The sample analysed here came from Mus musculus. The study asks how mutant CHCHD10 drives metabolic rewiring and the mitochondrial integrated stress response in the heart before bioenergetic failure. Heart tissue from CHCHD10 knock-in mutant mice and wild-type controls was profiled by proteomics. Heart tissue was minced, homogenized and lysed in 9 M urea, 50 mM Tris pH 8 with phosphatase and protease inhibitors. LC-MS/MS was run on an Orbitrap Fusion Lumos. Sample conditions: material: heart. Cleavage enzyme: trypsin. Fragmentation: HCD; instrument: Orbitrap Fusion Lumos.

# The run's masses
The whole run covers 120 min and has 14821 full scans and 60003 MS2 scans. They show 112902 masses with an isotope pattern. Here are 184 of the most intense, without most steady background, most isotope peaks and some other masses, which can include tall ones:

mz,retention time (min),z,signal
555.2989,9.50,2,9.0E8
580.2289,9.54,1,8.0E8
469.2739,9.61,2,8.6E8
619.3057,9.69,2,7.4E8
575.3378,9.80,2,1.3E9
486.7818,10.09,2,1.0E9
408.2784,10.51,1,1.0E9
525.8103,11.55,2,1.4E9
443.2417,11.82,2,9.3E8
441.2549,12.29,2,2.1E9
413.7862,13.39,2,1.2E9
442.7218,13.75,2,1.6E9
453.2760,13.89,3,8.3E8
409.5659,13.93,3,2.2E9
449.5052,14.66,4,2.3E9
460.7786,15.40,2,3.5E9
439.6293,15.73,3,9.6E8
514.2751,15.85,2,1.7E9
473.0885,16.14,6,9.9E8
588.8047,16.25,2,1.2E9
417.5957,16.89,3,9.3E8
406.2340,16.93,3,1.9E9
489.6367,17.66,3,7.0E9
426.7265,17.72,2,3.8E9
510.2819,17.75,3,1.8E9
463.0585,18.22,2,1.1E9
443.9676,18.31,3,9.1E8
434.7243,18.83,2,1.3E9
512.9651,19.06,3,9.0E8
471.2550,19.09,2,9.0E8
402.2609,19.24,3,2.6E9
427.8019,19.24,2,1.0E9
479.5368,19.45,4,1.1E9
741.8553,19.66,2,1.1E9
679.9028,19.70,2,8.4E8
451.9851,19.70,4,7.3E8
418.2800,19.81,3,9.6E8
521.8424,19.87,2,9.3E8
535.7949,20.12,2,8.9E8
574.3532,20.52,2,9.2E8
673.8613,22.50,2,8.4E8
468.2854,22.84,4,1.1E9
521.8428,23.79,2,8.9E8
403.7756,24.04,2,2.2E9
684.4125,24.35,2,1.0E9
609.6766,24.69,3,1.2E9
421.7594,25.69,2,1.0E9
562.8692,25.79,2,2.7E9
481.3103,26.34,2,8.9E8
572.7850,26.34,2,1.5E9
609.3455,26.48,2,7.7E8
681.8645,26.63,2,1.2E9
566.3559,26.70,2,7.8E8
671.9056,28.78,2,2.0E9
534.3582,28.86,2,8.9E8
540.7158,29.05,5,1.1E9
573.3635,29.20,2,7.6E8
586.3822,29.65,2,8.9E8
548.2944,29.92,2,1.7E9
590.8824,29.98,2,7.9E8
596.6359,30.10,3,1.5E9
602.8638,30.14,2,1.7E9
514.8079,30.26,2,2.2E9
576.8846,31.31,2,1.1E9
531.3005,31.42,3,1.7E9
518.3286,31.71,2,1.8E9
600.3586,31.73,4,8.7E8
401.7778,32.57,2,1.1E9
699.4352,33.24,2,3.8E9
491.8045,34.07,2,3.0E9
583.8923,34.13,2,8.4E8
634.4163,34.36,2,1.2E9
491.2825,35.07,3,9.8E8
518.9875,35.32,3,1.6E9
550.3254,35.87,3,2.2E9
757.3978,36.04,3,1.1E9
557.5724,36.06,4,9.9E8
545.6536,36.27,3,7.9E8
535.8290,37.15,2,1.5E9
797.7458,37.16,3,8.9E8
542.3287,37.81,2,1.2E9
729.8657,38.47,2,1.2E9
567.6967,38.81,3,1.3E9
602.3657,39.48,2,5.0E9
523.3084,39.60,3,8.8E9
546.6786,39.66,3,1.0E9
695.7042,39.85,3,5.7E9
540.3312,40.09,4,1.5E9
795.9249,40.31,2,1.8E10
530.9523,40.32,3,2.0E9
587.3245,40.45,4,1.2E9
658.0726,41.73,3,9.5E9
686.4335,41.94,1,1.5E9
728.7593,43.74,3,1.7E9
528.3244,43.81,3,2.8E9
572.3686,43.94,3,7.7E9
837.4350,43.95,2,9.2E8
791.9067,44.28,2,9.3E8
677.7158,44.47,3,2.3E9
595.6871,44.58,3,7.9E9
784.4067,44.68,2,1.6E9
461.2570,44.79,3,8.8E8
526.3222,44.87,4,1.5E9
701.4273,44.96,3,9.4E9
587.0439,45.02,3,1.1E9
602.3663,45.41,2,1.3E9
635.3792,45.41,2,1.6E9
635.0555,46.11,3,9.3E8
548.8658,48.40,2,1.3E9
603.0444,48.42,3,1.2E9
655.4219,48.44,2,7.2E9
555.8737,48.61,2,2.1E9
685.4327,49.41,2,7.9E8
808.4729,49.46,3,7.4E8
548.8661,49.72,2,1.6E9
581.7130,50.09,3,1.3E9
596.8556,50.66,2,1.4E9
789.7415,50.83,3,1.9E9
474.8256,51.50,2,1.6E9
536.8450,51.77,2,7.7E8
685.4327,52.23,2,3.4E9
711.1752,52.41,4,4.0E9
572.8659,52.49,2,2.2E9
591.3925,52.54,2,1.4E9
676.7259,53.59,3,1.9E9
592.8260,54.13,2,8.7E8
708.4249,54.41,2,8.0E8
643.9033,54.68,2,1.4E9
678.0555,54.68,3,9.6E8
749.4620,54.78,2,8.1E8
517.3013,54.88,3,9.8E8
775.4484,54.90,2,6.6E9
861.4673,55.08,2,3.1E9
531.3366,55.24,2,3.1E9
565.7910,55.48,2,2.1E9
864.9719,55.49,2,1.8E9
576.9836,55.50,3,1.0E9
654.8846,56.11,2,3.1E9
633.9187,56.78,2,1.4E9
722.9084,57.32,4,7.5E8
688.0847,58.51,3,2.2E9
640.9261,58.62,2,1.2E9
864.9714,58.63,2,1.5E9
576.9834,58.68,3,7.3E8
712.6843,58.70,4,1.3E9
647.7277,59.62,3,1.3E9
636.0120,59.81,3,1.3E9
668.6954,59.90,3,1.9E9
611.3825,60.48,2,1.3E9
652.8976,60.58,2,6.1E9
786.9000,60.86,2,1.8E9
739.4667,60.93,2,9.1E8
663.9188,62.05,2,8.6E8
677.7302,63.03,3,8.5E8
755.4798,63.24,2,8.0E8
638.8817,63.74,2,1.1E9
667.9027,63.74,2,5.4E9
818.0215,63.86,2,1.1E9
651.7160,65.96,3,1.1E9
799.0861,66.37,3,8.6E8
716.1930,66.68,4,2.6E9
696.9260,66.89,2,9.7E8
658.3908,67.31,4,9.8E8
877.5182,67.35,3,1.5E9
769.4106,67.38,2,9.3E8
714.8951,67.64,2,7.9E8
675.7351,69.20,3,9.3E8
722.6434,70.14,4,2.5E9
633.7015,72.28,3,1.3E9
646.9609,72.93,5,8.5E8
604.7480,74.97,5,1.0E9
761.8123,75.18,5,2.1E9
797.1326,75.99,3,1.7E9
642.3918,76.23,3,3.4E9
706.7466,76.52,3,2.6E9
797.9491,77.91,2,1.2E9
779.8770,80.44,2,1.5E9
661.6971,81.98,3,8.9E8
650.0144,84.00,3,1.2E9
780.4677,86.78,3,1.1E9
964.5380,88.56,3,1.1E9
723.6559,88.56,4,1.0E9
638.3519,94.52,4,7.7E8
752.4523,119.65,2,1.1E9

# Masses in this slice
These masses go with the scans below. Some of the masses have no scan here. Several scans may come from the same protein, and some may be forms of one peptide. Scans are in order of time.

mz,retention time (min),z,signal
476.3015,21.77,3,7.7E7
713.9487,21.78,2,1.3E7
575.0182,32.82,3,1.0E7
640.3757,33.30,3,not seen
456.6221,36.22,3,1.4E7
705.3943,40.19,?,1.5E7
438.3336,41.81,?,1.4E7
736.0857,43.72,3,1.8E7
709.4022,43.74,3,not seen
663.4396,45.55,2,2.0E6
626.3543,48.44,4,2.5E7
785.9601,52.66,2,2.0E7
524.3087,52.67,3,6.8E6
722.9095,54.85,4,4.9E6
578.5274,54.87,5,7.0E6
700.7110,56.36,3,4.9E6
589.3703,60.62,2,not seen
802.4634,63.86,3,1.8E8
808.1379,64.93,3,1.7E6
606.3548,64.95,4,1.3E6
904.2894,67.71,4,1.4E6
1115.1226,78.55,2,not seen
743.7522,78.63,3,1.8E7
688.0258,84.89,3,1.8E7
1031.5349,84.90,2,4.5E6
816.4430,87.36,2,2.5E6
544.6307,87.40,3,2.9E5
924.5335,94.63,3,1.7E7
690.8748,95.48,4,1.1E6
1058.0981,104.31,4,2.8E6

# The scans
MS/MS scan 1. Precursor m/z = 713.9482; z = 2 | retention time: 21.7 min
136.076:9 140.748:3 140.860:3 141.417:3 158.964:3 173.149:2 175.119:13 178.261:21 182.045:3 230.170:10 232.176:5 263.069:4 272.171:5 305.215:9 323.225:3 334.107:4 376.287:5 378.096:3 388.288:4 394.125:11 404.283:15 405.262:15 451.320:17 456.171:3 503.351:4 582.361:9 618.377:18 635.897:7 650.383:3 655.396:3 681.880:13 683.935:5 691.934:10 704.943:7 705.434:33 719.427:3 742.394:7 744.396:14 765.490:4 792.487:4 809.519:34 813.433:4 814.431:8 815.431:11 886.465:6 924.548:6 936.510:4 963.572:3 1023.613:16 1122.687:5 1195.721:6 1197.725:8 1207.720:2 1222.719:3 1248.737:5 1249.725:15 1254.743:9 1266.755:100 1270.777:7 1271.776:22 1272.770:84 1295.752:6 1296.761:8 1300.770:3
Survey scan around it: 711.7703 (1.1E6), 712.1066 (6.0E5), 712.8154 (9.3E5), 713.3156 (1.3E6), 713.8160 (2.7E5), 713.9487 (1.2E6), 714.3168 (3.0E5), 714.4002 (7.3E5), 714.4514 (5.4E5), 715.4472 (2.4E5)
Peptide candidates:
1. (tmtpro)-VVDTTK(tmtpro)R: 95%
Source protein: Titin (Ttn, A2ASS6)
Explained peaks:
809.519 y_4
705.434 prec-NH3++
618.377 b_3
1023.613 y_6
404.283 b_1
405.262 y_4++
175.119 y_1
305.215 tag ion
704.943 prec-H2O++
924.548 y_5
376.287 a_1
503.351 b_2
792.487 y_4-NH3
719.427 b_4

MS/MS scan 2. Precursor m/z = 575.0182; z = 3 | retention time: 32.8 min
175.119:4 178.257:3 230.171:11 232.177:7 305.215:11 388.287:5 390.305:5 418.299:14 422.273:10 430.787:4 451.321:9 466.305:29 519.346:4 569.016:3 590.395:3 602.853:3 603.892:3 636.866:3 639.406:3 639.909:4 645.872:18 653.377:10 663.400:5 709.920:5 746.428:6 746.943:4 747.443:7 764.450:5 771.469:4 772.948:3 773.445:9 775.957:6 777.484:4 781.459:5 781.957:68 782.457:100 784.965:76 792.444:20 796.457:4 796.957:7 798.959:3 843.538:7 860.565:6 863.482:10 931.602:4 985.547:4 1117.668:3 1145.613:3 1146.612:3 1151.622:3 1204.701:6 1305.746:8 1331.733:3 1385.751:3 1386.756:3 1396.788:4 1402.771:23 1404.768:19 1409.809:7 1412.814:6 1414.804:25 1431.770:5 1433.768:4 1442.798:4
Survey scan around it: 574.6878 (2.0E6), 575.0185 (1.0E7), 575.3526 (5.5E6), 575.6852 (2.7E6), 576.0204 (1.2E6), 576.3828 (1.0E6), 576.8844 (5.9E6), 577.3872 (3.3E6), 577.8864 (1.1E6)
Peptide candidates:
1. (tmtpro)-LTSGEAPGVRK(tmtpro): 99%
Source protein: Titin (Ttn, A2ASS6)
Explained peaks:
466.305 y_6++
792.444 b_5
418.299 b_1
305.215 tag ion
422.273 y_5-NH3++
653.377 y_10++
863.482 b_6
451.321 y_1
1305.746 y_10
843.538 y_5-NH3
860.565 y_5
1204.701 y_9
663.400 b_4
764.450 a_5
390.305 a_1
430.787 y_5++
519.346 b_2
931.602 y_6
569.016 prec-H2O+++
636.866 b_10++
590.395 y_2-NH3
602.853 y_9++
1117.668 y_8

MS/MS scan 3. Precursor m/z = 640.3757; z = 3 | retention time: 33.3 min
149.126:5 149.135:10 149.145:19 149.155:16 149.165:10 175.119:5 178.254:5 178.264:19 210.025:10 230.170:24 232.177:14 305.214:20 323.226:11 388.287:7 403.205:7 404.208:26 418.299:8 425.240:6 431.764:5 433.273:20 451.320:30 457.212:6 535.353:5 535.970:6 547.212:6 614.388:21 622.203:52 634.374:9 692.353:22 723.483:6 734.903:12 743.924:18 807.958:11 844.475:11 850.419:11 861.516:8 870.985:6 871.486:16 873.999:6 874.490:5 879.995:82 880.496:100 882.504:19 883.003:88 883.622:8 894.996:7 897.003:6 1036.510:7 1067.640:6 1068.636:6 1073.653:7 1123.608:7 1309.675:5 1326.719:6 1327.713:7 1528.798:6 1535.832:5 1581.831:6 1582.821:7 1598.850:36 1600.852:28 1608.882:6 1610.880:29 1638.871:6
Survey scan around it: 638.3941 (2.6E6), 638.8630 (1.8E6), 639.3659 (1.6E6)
Peptide candidates:
1. (tmtpro)-QSGDSAWK(tmtpro)K(tmtpro): 99%
Source protein: Titin (Ttn, A2ASS6)
Explained peaks:
451.320 y_1
692.353 b_4
614.388 y_5++
433.273 b_1
305.214 tag ion
743.924 y_8++
734.903 b_8++
850.419 b_6
634.374 prec-H2O+++
883.622 y_2
1036.510 b_7
535.353 y_3++

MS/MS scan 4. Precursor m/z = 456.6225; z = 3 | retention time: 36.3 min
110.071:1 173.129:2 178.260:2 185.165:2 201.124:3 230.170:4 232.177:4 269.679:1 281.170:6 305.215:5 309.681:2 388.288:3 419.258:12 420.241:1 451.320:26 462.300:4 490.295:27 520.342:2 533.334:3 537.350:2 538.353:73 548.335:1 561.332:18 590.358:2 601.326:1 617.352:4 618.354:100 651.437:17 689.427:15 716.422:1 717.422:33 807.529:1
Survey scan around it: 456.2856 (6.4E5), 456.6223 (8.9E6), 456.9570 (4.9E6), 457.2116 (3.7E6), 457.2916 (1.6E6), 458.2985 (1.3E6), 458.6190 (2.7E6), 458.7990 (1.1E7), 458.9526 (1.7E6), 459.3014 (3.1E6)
Peptide candidates:
1. (tmtpro)-NAAGVISK(tmtpro): 99%
Source protein: Titin (Ttn, A2ASS6)
Explained peaks:
618.354 b_4
538.353 y_2
717.422 b_5
490.295 b_2
451.320 y_1
561.332 b_3
651.437 y_3
689.427 a_5
419.258 b_1
305.215 tag ion
462.300 a_2
533.334 a_3
201.124 internal IS
590.358 a_4
173.129 internal IS-CO
520.342 y_2-H2O
601.326 b_4-NH3
807.529 y_5
269.679 y_2++

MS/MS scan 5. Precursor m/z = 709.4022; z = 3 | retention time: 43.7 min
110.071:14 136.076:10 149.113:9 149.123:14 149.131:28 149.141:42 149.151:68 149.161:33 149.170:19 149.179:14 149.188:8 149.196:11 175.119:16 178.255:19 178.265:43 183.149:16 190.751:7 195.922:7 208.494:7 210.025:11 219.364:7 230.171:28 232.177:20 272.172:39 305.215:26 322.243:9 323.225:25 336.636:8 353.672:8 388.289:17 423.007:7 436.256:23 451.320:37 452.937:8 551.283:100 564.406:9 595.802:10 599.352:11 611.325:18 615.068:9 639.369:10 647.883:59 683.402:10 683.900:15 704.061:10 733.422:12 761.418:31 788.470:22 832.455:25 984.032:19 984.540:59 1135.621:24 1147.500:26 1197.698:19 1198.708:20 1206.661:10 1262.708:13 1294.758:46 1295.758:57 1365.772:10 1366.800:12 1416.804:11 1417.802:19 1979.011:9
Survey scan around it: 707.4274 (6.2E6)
Peptide candidates:
1. (tmtpro)-MDPIAPPGK(tmtpro)PQNPR: 90%
Source protein: Titin (Ttn, A2ASS6)
Explained peaks:
551.283 b_2
647.883 y_9++
1295.758 y_9 isotope
1294.758 y_9
272.172 y_2
761.418 b_4
305.215 tag ion
832.455 b_5
436.256 b_1
788.470 y_12++
1198.708 y_8 isotope
1197.698 y_8
611.325 y_5
175.119 y_1
683.900 y_10++ isotope
733.422 a_4
599.352 y_8++
639.369 y_9-NH3++
683.402 y_10++

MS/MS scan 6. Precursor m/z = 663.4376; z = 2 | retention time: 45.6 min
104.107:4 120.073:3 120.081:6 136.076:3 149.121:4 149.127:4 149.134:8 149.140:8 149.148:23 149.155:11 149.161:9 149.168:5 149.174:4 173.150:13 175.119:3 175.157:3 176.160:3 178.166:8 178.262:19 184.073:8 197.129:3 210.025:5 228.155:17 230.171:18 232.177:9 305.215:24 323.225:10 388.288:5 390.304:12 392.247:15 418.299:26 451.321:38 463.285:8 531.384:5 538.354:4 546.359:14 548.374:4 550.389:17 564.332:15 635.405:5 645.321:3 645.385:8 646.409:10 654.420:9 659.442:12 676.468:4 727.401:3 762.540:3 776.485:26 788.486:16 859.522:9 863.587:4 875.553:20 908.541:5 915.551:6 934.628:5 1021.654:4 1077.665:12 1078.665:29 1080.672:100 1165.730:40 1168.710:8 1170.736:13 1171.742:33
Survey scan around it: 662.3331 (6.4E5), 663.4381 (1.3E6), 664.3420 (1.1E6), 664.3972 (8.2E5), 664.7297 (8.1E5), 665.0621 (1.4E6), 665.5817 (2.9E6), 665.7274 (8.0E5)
Peptide candidates:
1. (tmtpro)-SATVLVK(tmtpro): 90%
Source protein: Titin (Ttn, A2ASS6)
Explained peaks:
451.321 y_1
776.485 b_5
305.215 tag ion
875.553 b_6
550.389 y_2
392.247 b_1
564.332 b_3
463.285 b_2
645.385 b_4-H2O
934.628 y_6
863.587 y_5
762.540 y_4

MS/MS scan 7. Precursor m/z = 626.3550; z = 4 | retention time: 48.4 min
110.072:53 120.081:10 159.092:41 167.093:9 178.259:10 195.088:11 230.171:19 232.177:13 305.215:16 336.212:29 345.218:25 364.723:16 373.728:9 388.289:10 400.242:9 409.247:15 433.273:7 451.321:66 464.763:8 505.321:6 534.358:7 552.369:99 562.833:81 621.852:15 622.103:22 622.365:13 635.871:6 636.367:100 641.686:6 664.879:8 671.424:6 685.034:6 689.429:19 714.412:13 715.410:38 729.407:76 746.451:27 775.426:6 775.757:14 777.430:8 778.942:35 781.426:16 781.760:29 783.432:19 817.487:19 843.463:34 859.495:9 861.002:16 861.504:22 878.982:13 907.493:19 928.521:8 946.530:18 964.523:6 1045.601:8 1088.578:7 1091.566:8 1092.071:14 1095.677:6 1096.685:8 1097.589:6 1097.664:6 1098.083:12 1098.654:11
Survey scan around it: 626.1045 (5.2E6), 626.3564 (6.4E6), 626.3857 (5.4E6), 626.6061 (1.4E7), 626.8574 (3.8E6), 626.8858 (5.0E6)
Peptide candidates:
1. (tmtpro)-QK(tmtpro)GSDFWVEAGHTK(tmtpro): 99%
Source protein: Titin (Ttn, A2ASS6)
Explained peaks:
636.367 b_6++
552.369 y_2
562.833 b_5++
729.407 b_7++
451.321 y_1
110.072 imm H
159.092 imm W
778.942 b_8++
843.463 b_9++
336.212 y_3-H2O++
746.451 y_4
345.218 y_3++
622.103 prec-NH3++++
689.429 y_3
907.493 b_11++
817.487 y_5
946.530 y_6
364.723 y_4-H2O++
305.215 tag ion
409.247 y_5++
621.852 prec-H2O++++
878.982 b_10++
195.088 internal GH
120.081 imm F
400.242 y_5-H2O++
373.728 y_4++
167.093 internal GH-CO
928.521 y_6-H2O
464.763 y_6-H2O++
1045.601 y_7
433.273 b_1
534.358 y_2-H2O
671.424 y_3-H2O
505.321 b_4++

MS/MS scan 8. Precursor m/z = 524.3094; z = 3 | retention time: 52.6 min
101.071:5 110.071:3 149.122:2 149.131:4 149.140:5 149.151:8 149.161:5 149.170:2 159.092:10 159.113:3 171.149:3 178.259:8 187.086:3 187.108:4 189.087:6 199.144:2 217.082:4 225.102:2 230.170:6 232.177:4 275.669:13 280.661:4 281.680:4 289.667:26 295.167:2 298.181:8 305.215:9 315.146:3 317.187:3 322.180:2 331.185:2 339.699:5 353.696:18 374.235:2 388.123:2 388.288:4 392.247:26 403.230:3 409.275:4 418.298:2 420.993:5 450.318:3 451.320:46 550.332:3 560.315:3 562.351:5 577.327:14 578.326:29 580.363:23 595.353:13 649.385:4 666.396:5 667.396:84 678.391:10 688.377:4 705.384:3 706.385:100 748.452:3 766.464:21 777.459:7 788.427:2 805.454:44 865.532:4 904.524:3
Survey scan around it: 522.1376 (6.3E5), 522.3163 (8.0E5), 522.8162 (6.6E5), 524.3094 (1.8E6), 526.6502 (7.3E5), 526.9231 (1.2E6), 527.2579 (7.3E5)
Peptide candidates:
1. (tmtpro)-SWQVVSEK(tmtpro): 99%
Source protein: Titin (Ttn, A2ASS6)
Explained peaks:
706.385 b_3
667.396 y_3
451.320 y_1
805.454 b_4
578.326 b_2
392.247 b_1
580.363 y_2
766.464 y_4
678.391 a_3
159.092 imm W
305.215 tag ion
777.459 a_4
189.087 internal SE-CO
101.071 imm Q
562.351 y_2-H2O
187.108 internal VS
281.680 y_2-H2O++
688.377 b_3-H2O
217.082 internal SE
649.385 y_3-H2O
865.532 y_5
550.332 a_2
560.315 b_2-H2O
171.149 internal VV-CO
159.113 internal VS-CO
748.452 y_4-H2O
904.524 b_5
315.146 internal WQ
788.427 b_4-NH3
199.144 internal VV

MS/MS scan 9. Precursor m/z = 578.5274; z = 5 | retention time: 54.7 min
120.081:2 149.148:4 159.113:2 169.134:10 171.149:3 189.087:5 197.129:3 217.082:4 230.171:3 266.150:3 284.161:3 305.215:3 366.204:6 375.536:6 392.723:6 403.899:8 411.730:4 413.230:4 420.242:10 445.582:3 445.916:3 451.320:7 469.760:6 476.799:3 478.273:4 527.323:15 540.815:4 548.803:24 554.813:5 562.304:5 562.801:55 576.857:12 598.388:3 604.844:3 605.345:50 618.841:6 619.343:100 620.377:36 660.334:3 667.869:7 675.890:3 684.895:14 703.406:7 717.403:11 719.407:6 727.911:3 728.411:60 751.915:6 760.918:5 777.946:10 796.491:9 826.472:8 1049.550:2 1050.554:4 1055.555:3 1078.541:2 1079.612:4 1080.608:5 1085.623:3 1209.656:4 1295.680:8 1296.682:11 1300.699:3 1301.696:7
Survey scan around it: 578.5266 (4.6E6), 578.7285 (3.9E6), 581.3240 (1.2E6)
Peptide candidates:
1. (tmtpro)-DAHRPGWLPVSESVTRPTFK(tmtpro): 99%
Source protein: Titin (Ttn, A2ASS6)
Explained peaks:
619.343 b_8++
728.411 y_10++
562.801 b_7++
620.377 y_8++
527.323 y_6++
684.895 y_9++
576.857 y_7++
717.403 b_10++
169.134 internal PV-CO
420.242 b_1
777.946 y_11++
796.491 y_4
826.472 y_12++
667.869 b_9++
451.320 y_1
392.723 b_4++
719.407 y_10-H2O++
375.536 b_7+++
469.760 b_6++
751.915 b_11-H2O++
760.918 b_11++
189.087 internal SE-CO
217.082 internal SE
413.230 b_8+++
284.161 internal PVS
197.129 internal PV
305.215 tag ion
266.150 internal PVS-H2O
445.916 b_9+++ isotope
445.582 b_9+++
476.799 y_5++
675.890 y_9-H2O++
598.388 y_2
120.081 imm F

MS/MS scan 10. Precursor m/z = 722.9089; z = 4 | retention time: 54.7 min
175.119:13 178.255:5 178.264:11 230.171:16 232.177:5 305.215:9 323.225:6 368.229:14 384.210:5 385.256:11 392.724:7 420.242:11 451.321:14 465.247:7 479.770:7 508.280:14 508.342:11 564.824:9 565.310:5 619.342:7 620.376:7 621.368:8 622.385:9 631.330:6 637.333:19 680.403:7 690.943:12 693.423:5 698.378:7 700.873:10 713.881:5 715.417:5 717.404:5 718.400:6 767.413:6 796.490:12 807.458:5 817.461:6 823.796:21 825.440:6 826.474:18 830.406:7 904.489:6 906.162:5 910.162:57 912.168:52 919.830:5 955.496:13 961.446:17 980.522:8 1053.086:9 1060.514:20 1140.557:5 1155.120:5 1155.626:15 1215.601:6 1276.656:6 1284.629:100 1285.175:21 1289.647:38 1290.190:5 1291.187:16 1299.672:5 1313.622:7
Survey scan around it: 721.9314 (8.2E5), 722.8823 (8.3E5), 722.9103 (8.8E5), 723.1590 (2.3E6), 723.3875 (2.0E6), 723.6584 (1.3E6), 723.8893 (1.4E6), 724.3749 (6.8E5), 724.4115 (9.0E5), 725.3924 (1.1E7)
Same neutral mass as scan 9, at another charge and at about the same time. Recurring here: that scan's b_1, b_4++, b_8++, b_10++, y_1, y_4, y_8++ and y_12++.
Peptide candidates:
1. (tmtpro)-DAHRPGWLPVSESVTRPTFK(tmtpro): 90%
Source protein: Titin (Ttn, A2ASS6)
Explained peaks:
823.796 y_19+++
826.474 y_12++
451.321 y_1
796.490 y_4
420.242 b_1
305.215 tag ion
1053.086 y_16++
620.376 y_8++
392.724 b_4++
619.342 b_8++
698.378 b_16+++
817.461 y_12-H2O++
767.413 b_4-NH3
718.400 prec-H2O++++
825.440 b_12++
384.210 b_4-NH3++
717.404 b_10++
Looks chimeric with: (tmtpro)-C(cam)YTTMVPLR/2 at m/z 722.88, with y_1 175.119, y_3 385.256, b_4 830.406, b_5 961.446, y_8 980.522, b_6 1060.514

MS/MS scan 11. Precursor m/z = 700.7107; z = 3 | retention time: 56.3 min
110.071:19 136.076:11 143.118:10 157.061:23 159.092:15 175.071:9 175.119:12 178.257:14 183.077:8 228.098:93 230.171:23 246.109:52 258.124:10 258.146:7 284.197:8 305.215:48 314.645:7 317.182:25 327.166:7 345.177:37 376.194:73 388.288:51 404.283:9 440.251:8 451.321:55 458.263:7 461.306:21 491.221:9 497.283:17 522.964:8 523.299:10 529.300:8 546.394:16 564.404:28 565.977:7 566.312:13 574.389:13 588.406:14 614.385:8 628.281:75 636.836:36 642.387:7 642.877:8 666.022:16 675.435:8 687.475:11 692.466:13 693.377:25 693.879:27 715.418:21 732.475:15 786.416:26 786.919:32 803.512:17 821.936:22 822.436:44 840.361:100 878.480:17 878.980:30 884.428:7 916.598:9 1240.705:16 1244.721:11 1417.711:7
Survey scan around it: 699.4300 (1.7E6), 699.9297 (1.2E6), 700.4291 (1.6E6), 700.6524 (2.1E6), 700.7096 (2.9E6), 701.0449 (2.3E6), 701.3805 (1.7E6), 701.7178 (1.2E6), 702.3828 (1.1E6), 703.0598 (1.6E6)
Peptide candidates:
1. SSAVLAWLK(tmtpro)PDHDGGSR: 99%
Source protein: Titin (Ttn, A2ASS6)
Explained peaks:
840.361 y_8
228.098 b_3-H2O
628.281 y_6
376.194 y_4
246.109 b_3
305.215 tag ion
345.177 b_4
636.836 y_9++
786.919 y_11++ isotope
878.980 y_13++ isotope
693.879 y_10++ isotope
786.416 y_11++
693.377 y_10++
317.182 a_4
157.061 b_2-H2O
821.936 y_12++
110.071 imm H
803.512 internal AWLK(tmtpro)
878.480 y_13++
546.394 internal LK(tmtpro)
159.092 imm W
732.475 internal WLK(tmtpro)
175.119 y_1
258.124 internal AW
175.071 b_2
491.221 y_5
529.300 b_6
284.197 internal AVL
440.251 b_5-H2O
258.146 internal SAV
458.263 b_5
327.166 b_4-H2O
314.645 y_6++

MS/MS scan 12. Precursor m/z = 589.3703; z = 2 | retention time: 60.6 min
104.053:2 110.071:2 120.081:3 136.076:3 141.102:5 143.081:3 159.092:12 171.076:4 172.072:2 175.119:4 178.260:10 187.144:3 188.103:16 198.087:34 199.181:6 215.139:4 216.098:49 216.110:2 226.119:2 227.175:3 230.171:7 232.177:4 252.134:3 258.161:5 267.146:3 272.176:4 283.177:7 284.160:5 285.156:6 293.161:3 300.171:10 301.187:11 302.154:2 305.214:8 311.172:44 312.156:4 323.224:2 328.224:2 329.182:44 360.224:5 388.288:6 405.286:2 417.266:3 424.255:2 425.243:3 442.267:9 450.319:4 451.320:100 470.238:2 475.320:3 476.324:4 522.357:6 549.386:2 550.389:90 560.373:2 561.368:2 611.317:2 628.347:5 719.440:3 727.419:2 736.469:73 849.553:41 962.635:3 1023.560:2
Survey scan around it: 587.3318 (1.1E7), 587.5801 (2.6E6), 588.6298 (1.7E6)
Peptide candidates:
1. NTILWVK(tmtpro): 98%
Source protein: Titin (Ttn, A2ASS6)
Explained peaks:
451.320 y_1
550.389 y_2
736.469 y_3
216.098 b_2
311.172 b_3-H2O
329.182 b_3
849.553 y_4
198.087 b_2-H2O
188.103 a_2
159.092 imm W
301.187 a_3
300.171 internal LW
442.267 b_4
305.214 tag ion
199.181 internal IL-CO
628.347 b_5
312.156 b_3-NH3
272.176 internal LW-CO
215.139 internal TI
719.440 y_3-NH3
227.175 internal IL
425.243 b_4-NH3
962.635 y_5
187.144 internal TI-CO
424.255 b_4-H2O
328.224 internal TIL
727.419 b_6
611.317 b_5-NH3

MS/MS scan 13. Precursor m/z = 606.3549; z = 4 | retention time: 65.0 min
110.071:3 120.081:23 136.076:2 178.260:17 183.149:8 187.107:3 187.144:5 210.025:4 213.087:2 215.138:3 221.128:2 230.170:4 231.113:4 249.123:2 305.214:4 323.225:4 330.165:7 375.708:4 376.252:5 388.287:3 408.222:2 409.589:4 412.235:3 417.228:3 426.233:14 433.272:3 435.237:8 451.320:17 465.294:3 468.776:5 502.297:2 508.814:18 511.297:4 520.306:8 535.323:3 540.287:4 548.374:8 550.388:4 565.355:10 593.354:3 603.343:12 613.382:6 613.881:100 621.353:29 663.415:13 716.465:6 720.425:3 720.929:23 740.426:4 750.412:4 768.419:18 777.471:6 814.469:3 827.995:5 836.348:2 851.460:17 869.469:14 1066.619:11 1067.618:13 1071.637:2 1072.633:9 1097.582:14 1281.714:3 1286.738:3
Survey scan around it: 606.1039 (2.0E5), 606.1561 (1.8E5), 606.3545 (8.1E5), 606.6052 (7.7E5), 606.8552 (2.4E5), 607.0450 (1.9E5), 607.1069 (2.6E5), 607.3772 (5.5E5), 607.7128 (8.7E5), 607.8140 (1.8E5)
Peptide candidates:
1. (tmtpro)-AGSTFTIDVPISGRPAPK(tmtpro): 99%
Source protein: Titin (Ttn, A2ASS6)
Explained peaks:
613.881 y_9++
621.353 b_4
720.929 y_11++
120.081 imm F
508.814 y_7++
768.419 b_5
851.460 b_6-H2O
451.320 y_1
869.469 b_6
1097.582 b_8
663.415 y_10++
603.343 b_4-H2O
565.355 y_8++
548.374 y_2
520.306 b_3
330.165 internal TID
777.471 y_12++
716.465 y_4
187.144 internal TI-CO
376.252 b_1
827.995 y_13++
511.297 internal PISGR
409.589 y_9+++
305.214 tag ion
740.426 a_5
750.412 b_5-H2O
231.113 internal TF-H2O
433.272 b_2
215.138 internal TI
465.294 y_6++
249.123 internal TF
502.297 b_3-H2O
221.128 internal TF-CO

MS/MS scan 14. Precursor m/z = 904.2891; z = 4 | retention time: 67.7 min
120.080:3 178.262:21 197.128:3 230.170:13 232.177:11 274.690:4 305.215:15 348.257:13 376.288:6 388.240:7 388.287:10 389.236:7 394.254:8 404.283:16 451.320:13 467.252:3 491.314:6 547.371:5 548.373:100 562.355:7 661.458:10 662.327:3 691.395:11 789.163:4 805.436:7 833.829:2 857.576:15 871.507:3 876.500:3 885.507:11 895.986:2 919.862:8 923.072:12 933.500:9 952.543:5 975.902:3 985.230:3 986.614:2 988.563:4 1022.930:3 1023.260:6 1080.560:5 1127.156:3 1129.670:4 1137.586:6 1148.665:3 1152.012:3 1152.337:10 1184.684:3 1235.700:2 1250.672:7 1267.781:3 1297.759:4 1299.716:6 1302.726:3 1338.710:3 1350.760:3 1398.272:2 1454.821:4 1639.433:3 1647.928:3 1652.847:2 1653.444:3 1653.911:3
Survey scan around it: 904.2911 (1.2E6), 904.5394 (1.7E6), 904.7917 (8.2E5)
Peptide candidates:
1. (tmtpro)-VSAENQFGISK(tmtpro)PLK(tmtpro)SEEPVIPK(tmtpro): 99%
Source protein: Titin (Ttn, A2ASS6)
Explained peaks:
548.373 y_2
404.283 b_1
857.576 y_5
305.215 tag ion
451.320 y_1
923.072 y_11++
691.395 b_4
885.507 b_11++
661.458 y_3
933.500 b_6
919.862 b_17+++
805.436 b_5
562.355 b_3
1250.672 b_9
1023.260 b_20+++ isotope
1137.586 b_8
376.288 a_1
491.314 b_2
1080.560 b_7
988.563 internal PLK(tmtpro)SEE
274.690 y_2++
120.080 imm F
876.500 b_11-H2O++
985.230 b_19+++
1184.684 y_8-H2O
1022.930 b_20+++
197.128 internal PV
1267.781 y_15++
833.829 b_15+++
986.614 y_6

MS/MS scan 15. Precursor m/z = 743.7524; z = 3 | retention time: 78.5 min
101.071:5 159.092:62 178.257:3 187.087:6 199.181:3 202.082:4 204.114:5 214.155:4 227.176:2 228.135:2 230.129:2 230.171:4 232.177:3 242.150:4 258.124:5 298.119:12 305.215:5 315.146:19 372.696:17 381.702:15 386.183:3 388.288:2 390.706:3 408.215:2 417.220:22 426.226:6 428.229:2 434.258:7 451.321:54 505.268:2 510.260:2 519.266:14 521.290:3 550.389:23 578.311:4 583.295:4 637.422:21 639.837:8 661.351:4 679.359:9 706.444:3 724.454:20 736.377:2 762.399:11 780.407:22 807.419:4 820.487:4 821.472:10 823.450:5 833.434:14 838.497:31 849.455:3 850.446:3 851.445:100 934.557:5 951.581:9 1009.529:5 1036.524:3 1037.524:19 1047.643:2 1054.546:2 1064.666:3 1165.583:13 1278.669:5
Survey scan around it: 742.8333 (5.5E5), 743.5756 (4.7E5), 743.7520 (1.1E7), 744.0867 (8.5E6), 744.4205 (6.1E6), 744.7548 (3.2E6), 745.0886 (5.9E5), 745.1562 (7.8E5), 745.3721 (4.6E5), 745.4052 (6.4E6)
Peptide candidates:
1. (tmtpro)-ESGTTAWQLINSSVK(tmtpro): 99%
Source protein: Titin (Ttn, A2ASS6)
Explained peaks:
851.445 b_6
159.092 imm W
451.321 y_1
838.497 y_5
550.389 y_2
780.407 b_5
637.422 y_3
724.454 y_4
1037.524 b_7
315.146 internal WQ
833.434 b_6-H2O
1165.583 b_8
762.399 b_5-H2O
821.472 y_5-NH3
679.359 b_4
951.581 y_6
434.258 b_1
258.124 internal AW
1278.669 b_9
823.450 a_6
101.071 imm Q
1009.529 a_7
305.215 tag ion
934.557 y_6-NH3
202.082 internal NS
578.311 b_3
214.155 internal QL-CO
661.351 b_4-H2O
820.487 y_5-H2O
242.150 internal QL
199.181 internal LI-CO
1064.666 y_7
521.290 b_2
386.183 internal AWQ
706.444 y_4-H2O
228.135 internal IN
428.229 internal WQL
1047.643 y_7-NH3
230.129 internal AW-CO
227.176 internal LI

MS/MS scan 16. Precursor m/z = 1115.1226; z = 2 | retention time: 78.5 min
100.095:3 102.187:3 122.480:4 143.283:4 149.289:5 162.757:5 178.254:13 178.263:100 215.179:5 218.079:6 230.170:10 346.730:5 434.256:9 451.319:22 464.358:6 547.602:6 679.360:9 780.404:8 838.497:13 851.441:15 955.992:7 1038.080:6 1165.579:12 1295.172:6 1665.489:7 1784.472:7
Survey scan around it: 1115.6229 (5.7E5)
The same neutral mass as scan 15, in a different charge state and at about the same time. The peaks in common include scan 15's b_1, b_4, b_5, b_6, b_8, y_1 and y_5.
Peptide candidates:
1. (tmtpro)-ESGTTAWQLINSSVK(tmtpro): 99%
Source protein: Titin (Ttn, A2ASS6)
Explained peaks:
451.319 y_1
851.441 b_6
838.497 y_5
1165.579 b_8
679.360 b_4
434.256 b_1
780.404 b_5

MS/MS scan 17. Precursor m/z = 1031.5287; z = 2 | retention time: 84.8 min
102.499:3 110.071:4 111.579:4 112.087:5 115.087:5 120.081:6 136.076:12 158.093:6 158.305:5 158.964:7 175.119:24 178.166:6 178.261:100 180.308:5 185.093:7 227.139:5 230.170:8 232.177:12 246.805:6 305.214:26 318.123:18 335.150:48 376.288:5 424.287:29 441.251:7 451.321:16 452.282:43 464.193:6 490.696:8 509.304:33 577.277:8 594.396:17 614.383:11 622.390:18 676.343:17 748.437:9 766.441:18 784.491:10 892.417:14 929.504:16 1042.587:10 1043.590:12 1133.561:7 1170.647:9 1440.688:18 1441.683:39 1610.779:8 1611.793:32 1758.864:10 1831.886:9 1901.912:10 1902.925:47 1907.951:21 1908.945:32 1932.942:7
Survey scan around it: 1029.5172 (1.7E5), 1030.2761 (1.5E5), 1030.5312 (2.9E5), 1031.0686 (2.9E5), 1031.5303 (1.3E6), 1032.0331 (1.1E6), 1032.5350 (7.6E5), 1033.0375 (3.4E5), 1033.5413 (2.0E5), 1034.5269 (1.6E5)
Peptide candidates:
1. (tmtpro)-FGIGSYLQSEVIEC(cam)R: 90%
Source protein: Titin (Ttn, A2ASS6)
Explained peaks:
335.150 y_2
452.282 b_1
509.304 b_2
424.287 a_1
305.214 tag ion
175.119 y_1
622.390 b_3
766.441 b_5
318.123 y_2-NH3
1440.688 y_12
594.396 a_3
676.343 y_5
929.504 b_6
892.417 y_7
136.076 imm Y
1043.590 b_7 isotope
1042.587 b_7
1170.647 b_8
748.437 b_5-H2O
577.277 y_4
1610.779 y_14
1133.561 y_9
158.093 y_1-NH3
464.193 y_3
120.081 imm F
112.087 imm R-NH3

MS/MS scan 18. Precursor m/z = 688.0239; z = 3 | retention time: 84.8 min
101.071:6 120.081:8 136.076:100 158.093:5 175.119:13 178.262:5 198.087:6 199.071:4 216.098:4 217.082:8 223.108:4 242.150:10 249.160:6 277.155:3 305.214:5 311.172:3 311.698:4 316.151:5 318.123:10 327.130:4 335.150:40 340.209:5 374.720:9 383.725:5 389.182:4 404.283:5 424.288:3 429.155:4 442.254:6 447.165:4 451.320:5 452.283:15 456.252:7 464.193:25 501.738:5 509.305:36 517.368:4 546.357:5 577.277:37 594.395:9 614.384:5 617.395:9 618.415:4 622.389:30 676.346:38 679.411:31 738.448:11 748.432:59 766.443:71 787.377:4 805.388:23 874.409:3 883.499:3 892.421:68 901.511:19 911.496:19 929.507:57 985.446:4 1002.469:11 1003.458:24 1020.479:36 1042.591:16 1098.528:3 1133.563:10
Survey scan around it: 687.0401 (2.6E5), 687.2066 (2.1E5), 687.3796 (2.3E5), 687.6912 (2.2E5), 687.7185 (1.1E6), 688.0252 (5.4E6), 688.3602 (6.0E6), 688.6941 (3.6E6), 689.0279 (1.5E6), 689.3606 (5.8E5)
Same neutral mass as scan 17, at another charge and at about the same time. The peaks in common include that scan's b_7, y_1, y_2, y_3, y_4, y_5, y_7 and y_9.
Peptide candidates:
1. (tmtpro)-FGIGSYLQSEVIEC(cam)R: 99%
Source protein: Titin (Ttn, A2ASS6)
Explained peaks:
136.076 imm Y
766.443 b_5
892.421 y_7
748.432 b_5-H2O
929.507 b_6
335.150 y_2
676.346 y_5
577.277 y_4
509.305 b_2
1020.479 y_8
679.411 b_4
622.389 b_3
464.193 y_3
1003.458 y_8-NH3
805.388 y_6
911.496 b_6-H2O
901.511 a_6
1042.591 b_7
452.283 b_1
175.119 y_1
1002.469 y_8-H2O
738.448 a_5
1133.563 y_9
318.123 y_2-NH3
242.150 internal LQ
594.395 a_3
217.082 internal SE
120.081 imm F
101.071 imm Q
198.087 internal QS-H2O
249.160 internal YL-CO
316.151 internal SEV
501.738 y_8-H2O++
305.214 tag ion
158.093 y_1-NH3
447.165 y_3-NH3
199.071 internal SE-H2O
787.377 y_6-H2O
216.098 internal QS
277.155 internal YL
874.409 y_7-H2O
424.288 a_1

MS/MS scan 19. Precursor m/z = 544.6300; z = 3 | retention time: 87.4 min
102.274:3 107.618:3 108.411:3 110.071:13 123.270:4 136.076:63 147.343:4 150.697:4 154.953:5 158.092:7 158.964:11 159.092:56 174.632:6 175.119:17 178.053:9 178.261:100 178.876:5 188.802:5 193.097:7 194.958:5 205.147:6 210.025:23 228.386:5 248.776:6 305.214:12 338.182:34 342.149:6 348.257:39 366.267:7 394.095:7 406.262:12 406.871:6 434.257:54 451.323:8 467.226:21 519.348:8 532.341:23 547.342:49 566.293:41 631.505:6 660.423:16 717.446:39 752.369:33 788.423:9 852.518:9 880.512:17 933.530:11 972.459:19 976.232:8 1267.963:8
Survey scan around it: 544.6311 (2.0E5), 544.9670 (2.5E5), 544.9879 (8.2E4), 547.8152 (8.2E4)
Peptide candidates:
1. (tmtpro)-EILGYWVEYR: 99%
Source protein: Titin (Ttn, A2ASS6)
Explained peaks:
136.076 imm Y
159.092 imm W
434.257 b_1
547.342 b_2
566.293 y_4
717.446 b_4
338.182 y_2
752.369 y_5
467.226 y_3
972.459 y_7
880.512 b_5
175.119 y_1
660.423 b_3
406.262 a_1
305.214 tag ion
852.518 a_5
519.348 a_2
158.092 y_1-NH3

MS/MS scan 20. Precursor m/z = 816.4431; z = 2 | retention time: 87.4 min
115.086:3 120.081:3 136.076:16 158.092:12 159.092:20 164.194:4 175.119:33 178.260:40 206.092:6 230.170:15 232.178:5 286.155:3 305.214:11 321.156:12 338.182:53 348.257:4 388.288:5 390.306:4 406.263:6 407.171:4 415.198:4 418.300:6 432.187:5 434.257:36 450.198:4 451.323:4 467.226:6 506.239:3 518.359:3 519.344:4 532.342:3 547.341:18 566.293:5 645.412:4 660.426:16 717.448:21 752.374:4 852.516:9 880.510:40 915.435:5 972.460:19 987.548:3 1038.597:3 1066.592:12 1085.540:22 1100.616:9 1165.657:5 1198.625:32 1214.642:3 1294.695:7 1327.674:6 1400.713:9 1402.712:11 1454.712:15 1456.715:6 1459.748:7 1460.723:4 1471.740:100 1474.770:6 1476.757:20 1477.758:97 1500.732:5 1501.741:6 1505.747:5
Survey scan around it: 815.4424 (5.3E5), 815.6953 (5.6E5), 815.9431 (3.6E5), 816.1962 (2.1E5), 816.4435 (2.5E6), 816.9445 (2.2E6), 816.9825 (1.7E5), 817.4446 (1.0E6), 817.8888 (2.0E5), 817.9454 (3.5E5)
The same neutral mass as scan 19, at another charge and at about the same time. Shared peaks include scan 19's b_4, b_5, y_1, y_2, y_3, y_4, y_5 and y_7.
Peptide candidates:
1. (tmtpro)-EILGYWVEYR: 99%
Source protein: Titin (Ttn, A2ASS6)
Explained peaks:
338.182 y_2
880.510 b_5
434.257 b_1
175.119 y_1
1198.625 y_9
1085.540 y_8
717.448 b_4
159.092 imm W
972.460 y_7
547.341 b_2
136.076 imm Y
660.426 b_3
158.092 y_1-NH3
321.156 y_2-NH3
1066.592 b_6
305.214 tag ion
852.516 a_5
1294.695 b_8
467.226 y_3
406.263 a_1
915.435 y_6
566.293 y_4
1165.657 b_7
752.374 y_5
450.198 y_3-NH3
407.171 internal GYW
519.344 a_2
415.198 internal WVE
286.155 internal WV
506.239 internal GYWV
1038.597 a_6

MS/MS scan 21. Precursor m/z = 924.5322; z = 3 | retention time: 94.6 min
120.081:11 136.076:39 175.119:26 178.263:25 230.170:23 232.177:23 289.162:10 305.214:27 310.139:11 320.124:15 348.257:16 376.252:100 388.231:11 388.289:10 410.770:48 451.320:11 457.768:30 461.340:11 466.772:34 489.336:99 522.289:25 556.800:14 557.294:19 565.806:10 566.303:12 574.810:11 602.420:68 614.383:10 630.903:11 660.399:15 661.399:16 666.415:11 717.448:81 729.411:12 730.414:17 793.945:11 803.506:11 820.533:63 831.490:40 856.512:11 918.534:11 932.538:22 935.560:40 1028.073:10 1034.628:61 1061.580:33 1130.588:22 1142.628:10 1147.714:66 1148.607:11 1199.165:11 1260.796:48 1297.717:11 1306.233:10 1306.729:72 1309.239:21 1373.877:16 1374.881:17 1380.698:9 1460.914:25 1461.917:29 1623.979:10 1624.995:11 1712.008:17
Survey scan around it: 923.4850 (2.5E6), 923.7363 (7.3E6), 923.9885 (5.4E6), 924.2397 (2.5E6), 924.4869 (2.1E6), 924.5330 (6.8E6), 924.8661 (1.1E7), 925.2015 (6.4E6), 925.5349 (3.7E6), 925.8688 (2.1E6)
Peptide candidates:
1. (tmtpro)-AIIDNTESYSLLIVDK(tmtpro)VNR: 99%
Source protein: Titin (Ttn, A2ASS6)
Explained peaks:
376.252 b_1
489.336 b_2
717.448 b_4
602.420 b_3
1147.714 y_7
820.533 y_4
1034.628 y_6
1260.796 y_8
410.770 y_4++
831.490 b_5
935.560 y_5
136.076 imm Y
1061.580 b_7
1461.917 y_10 isotope
305.214 tag ion
175.119 y_1
1460.914 y_10
932.538 b_6
1374.881 y_9 isotope
1373.877 y_9
348.257 a_1
1624.995 y_11 isotope
803.506 y_4-NH3
1148.607 b_8
630.903 y_8++
388.231 y_3
461.340 a_2
918.534 prec-H2O+++
289.162 y_2
1028.073 y_15++
1623.979 y_11
1380.698 b_10-H2O

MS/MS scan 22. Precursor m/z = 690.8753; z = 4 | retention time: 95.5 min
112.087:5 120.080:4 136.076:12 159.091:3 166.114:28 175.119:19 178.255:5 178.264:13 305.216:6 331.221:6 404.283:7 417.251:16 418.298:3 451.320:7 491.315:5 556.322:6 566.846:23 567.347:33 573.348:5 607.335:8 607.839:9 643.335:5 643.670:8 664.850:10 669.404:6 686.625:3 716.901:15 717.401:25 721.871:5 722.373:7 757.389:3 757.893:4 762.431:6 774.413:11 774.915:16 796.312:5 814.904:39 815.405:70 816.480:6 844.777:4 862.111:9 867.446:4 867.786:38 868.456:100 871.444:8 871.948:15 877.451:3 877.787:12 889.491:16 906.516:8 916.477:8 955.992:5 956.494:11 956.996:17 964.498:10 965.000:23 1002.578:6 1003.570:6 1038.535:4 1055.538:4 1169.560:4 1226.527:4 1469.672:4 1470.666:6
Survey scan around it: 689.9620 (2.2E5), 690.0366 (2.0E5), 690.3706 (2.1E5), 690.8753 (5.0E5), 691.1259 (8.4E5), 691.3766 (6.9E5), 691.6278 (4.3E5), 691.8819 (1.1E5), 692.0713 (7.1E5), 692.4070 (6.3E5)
Peptide candidates:
1. (tmtpro)-VSWRPPADDGGADILGYILERR: 99%
Source protein: Titin (Ttn, A2ASS6)
Explained peaks:
815.405 b_13++ isotope
814.904 b_13++
166.114 y_2++
717.401 y_13++ isotope
566.846 y_9++
175.119 y_1
956.996 b_16++ isotope
417.251 b_4++
774.915 y_14++ isotope
889.491 y_7-NH3
716.901 y_13++
871.948 b_14++ isotope
136.076 imm Y
774.413 y_14++
956.494 b_16++
664.850 b_9++
964.498 y_18++
607.839 b_8++ isotope
871.444 b_14++
906.516 y_7
607.335 b_8++
643.670 y_18+++ isotope
404.283 b_1
722.373 b_11++ isotope
669.404 y_5-NH3
331.221 y_2
1002.578 y_8-NH3
556.322 y_4-NH3
305.216 tag ion
955.992 y_18-NH3++
573.348 y_4
721.871 b_11++
491.315 b_2
643.335 y_18+++
112.087 imm R-NH3
757.893 b_12++ isotope
867.446 y_16++
757.389 b_12++
159.091 imm W

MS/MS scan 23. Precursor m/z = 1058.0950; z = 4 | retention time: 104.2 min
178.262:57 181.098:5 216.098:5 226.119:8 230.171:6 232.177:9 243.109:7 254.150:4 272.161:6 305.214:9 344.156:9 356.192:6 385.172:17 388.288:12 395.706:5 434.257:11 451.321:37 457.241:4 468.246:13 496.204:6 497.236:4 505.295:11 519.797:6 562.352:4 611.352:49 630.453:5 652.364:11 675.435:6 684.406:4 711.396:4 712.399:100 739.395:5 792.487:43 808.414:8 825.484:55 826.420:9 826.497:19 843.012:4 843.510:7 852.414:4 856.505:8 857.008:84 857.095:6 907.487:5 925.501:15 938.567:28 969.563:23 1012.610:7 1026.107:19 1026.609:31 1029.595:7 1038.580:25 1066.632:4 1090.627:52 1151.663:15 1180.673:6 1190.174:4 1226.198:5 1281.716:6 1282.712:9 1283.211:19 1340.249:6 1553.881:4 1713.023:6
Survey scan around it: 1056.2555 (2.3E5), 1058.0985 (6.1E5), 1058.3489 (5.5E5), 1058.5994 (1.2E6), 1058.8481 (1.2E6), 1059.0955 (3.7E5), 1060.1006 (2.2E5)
Peptide candidates:
1. (tmtpro)-EAFSSVIIK(tmtpro)EPQIEPTADLTGITNQLITC(cam)K(tmtpro): 99%
Source protein: Titin (Ttn, A2ASS6)
Explained peaks:
712.399 y_3
857.008 b_10++
825.484 y_4
1090.627 b_14++
611.352 y_2
792.487 b_9++
451.321 y_1
1026.609 b_13++ isotope
938.567 y_5
1038.580 b_7
969.563 b_12++
1026.107 b_13++
1283.211 b_18++ isotope
385.172 internal PTAD
1151.663 b_8
925.501 b_6
468.246 internal EPQI
434.257 b_1
652.364 b_3
505.295 b_2
344.156 internal TNQ
1282.712 b_18++
305.214 tag ion
826.420 b_5
226.119 internal PQ
808.414 b_5-H2O
243.109 internal NQ
1180.673 y_7
272.161 internal LTG
1713.023 b_10
675.435 internal IK(tmtpro)E
356.192 internal NQL
1281.716 y_8
907.487 b_6-H2O
216.098 internal TN
739.395 b_4
562.352 internal K(tmtpro)E
711.396 a_4
254.150 internal LTG-H2O
1066.632 y_6
457.241 internal ITNQ

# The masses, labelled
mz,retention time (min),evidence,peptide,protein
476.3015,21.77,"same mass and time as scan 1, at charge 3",(tmtpro)-VVDTTK(tmtpro)R,Ttn
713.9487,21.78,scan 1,(tmtpro)-VVDTTK(tmtpro)R,Ttn
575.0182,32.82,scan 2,(tmtpro)-LTSGEAPGVRK(tmtpro),Ttn
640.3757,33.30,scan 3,(tmtpro)-QSGDSAWK(tmtpro)K(tmtpro),Ttn
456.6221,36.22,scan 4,(tmtpro)-NAAGVISK(tmtpro),Ttn
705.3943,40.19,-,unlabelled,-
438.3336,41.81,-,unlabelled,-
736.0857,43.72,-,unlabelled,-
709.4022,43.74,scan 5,(tmtpro)-MDPIAPPGK(tmtpro)PQNPR,Ttn
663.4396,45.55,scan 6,(tmtpro)-SATVLVK(tmtpro),Ttn
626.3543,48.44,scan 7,(tmtpro)-QK(tmtpro)GSDFWVEAGHTK(tmtpro),Ttn
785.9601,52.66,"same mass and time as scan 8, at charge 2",(tmtpro)-SWQVVSEK(tmtpro),Ttn
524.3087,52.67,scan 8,(tmtpro)-SWQVVSEK(tmtpro),Ttn
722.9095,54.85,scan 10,(tmtpro)-DAHRPGWLPVSESVTRPTFK(tmtpro),Ttn
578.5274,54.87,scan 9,(tmtpro)-DAHRPGWLPVSESVTRPTFK(tmtpro),Ttn
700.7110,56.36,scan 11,SSAVLAWLK(tmtpro)PDHDGGSR,Ttn
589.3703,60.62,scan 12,NTILWVK(tmtpro),Ttn
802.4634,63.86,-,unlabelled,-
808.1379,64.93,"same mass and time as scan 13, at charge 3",(tmtpro)-AGSTFTIDVPISGRPAPK(tmtpro),Ttn
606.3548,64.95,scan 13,(tmtpro)-AGSTFTIDVPISGRPAPK(tmtpro),Ttn
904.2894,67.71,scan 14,(tmtpro)-VSAENQFGISK(tmtpro)PLK(tmtpro)SEEPVIPK(tmtpro),Ttn
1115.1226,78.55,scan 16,(tmtpro)-ESGTTAWQLINSSVK(tmtpro),Ttn
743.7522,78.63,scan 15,(tmtpro)-ESGTTAWQLINSSVK(tmtpro),Ttn
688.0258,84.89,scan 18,(tmtpro)-FGIGSYLQSEVIEC(cam)R,Ttn
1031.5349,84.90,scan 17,(tmtpro)-FGIGSYLQSEVIEC(cam)R,Ttn
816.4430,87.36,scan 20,(tmtpro)-EILGYWVEYR,Ttn
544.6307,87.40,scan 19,(tmtpro)-EILGYWVEYR,Ttn
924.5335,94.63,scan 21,(tmtpro)-AIIDNTESYSLLIVDK(tmtpro)VNR,Ttn
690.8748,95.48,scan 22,(tmtpro)-VSWRPPADDGGADILGYILERR,Ttn
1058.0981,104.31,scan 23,(tmtpro)-EAFSSVIIK(tmtpro)EPQIEPTADLTGITNQLITC(cam)K(tmtpro),Ttn

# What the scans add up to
- Scans 1, 2, 3, 4, 5, 6, 7, 8, 9, 10, 11, 12, 13, 14, 15, 16, 17, 18, 19, 20, 21, 22 and 23: 19 peptides of Titin (Ttn, A2ASS6). These scans cover residues 30283-30290, 30349-30365, 30375-30388, 30420-30467, 30571-30585, 30672-30678, 30809-30816, 31139-31145, 31280-31298, 31316-31322, 31662-31681, 31701-31715, 31816-31829, 32036-32057, 32091-32112, 32250-32268 and 32316-32326 of its 35213 residues.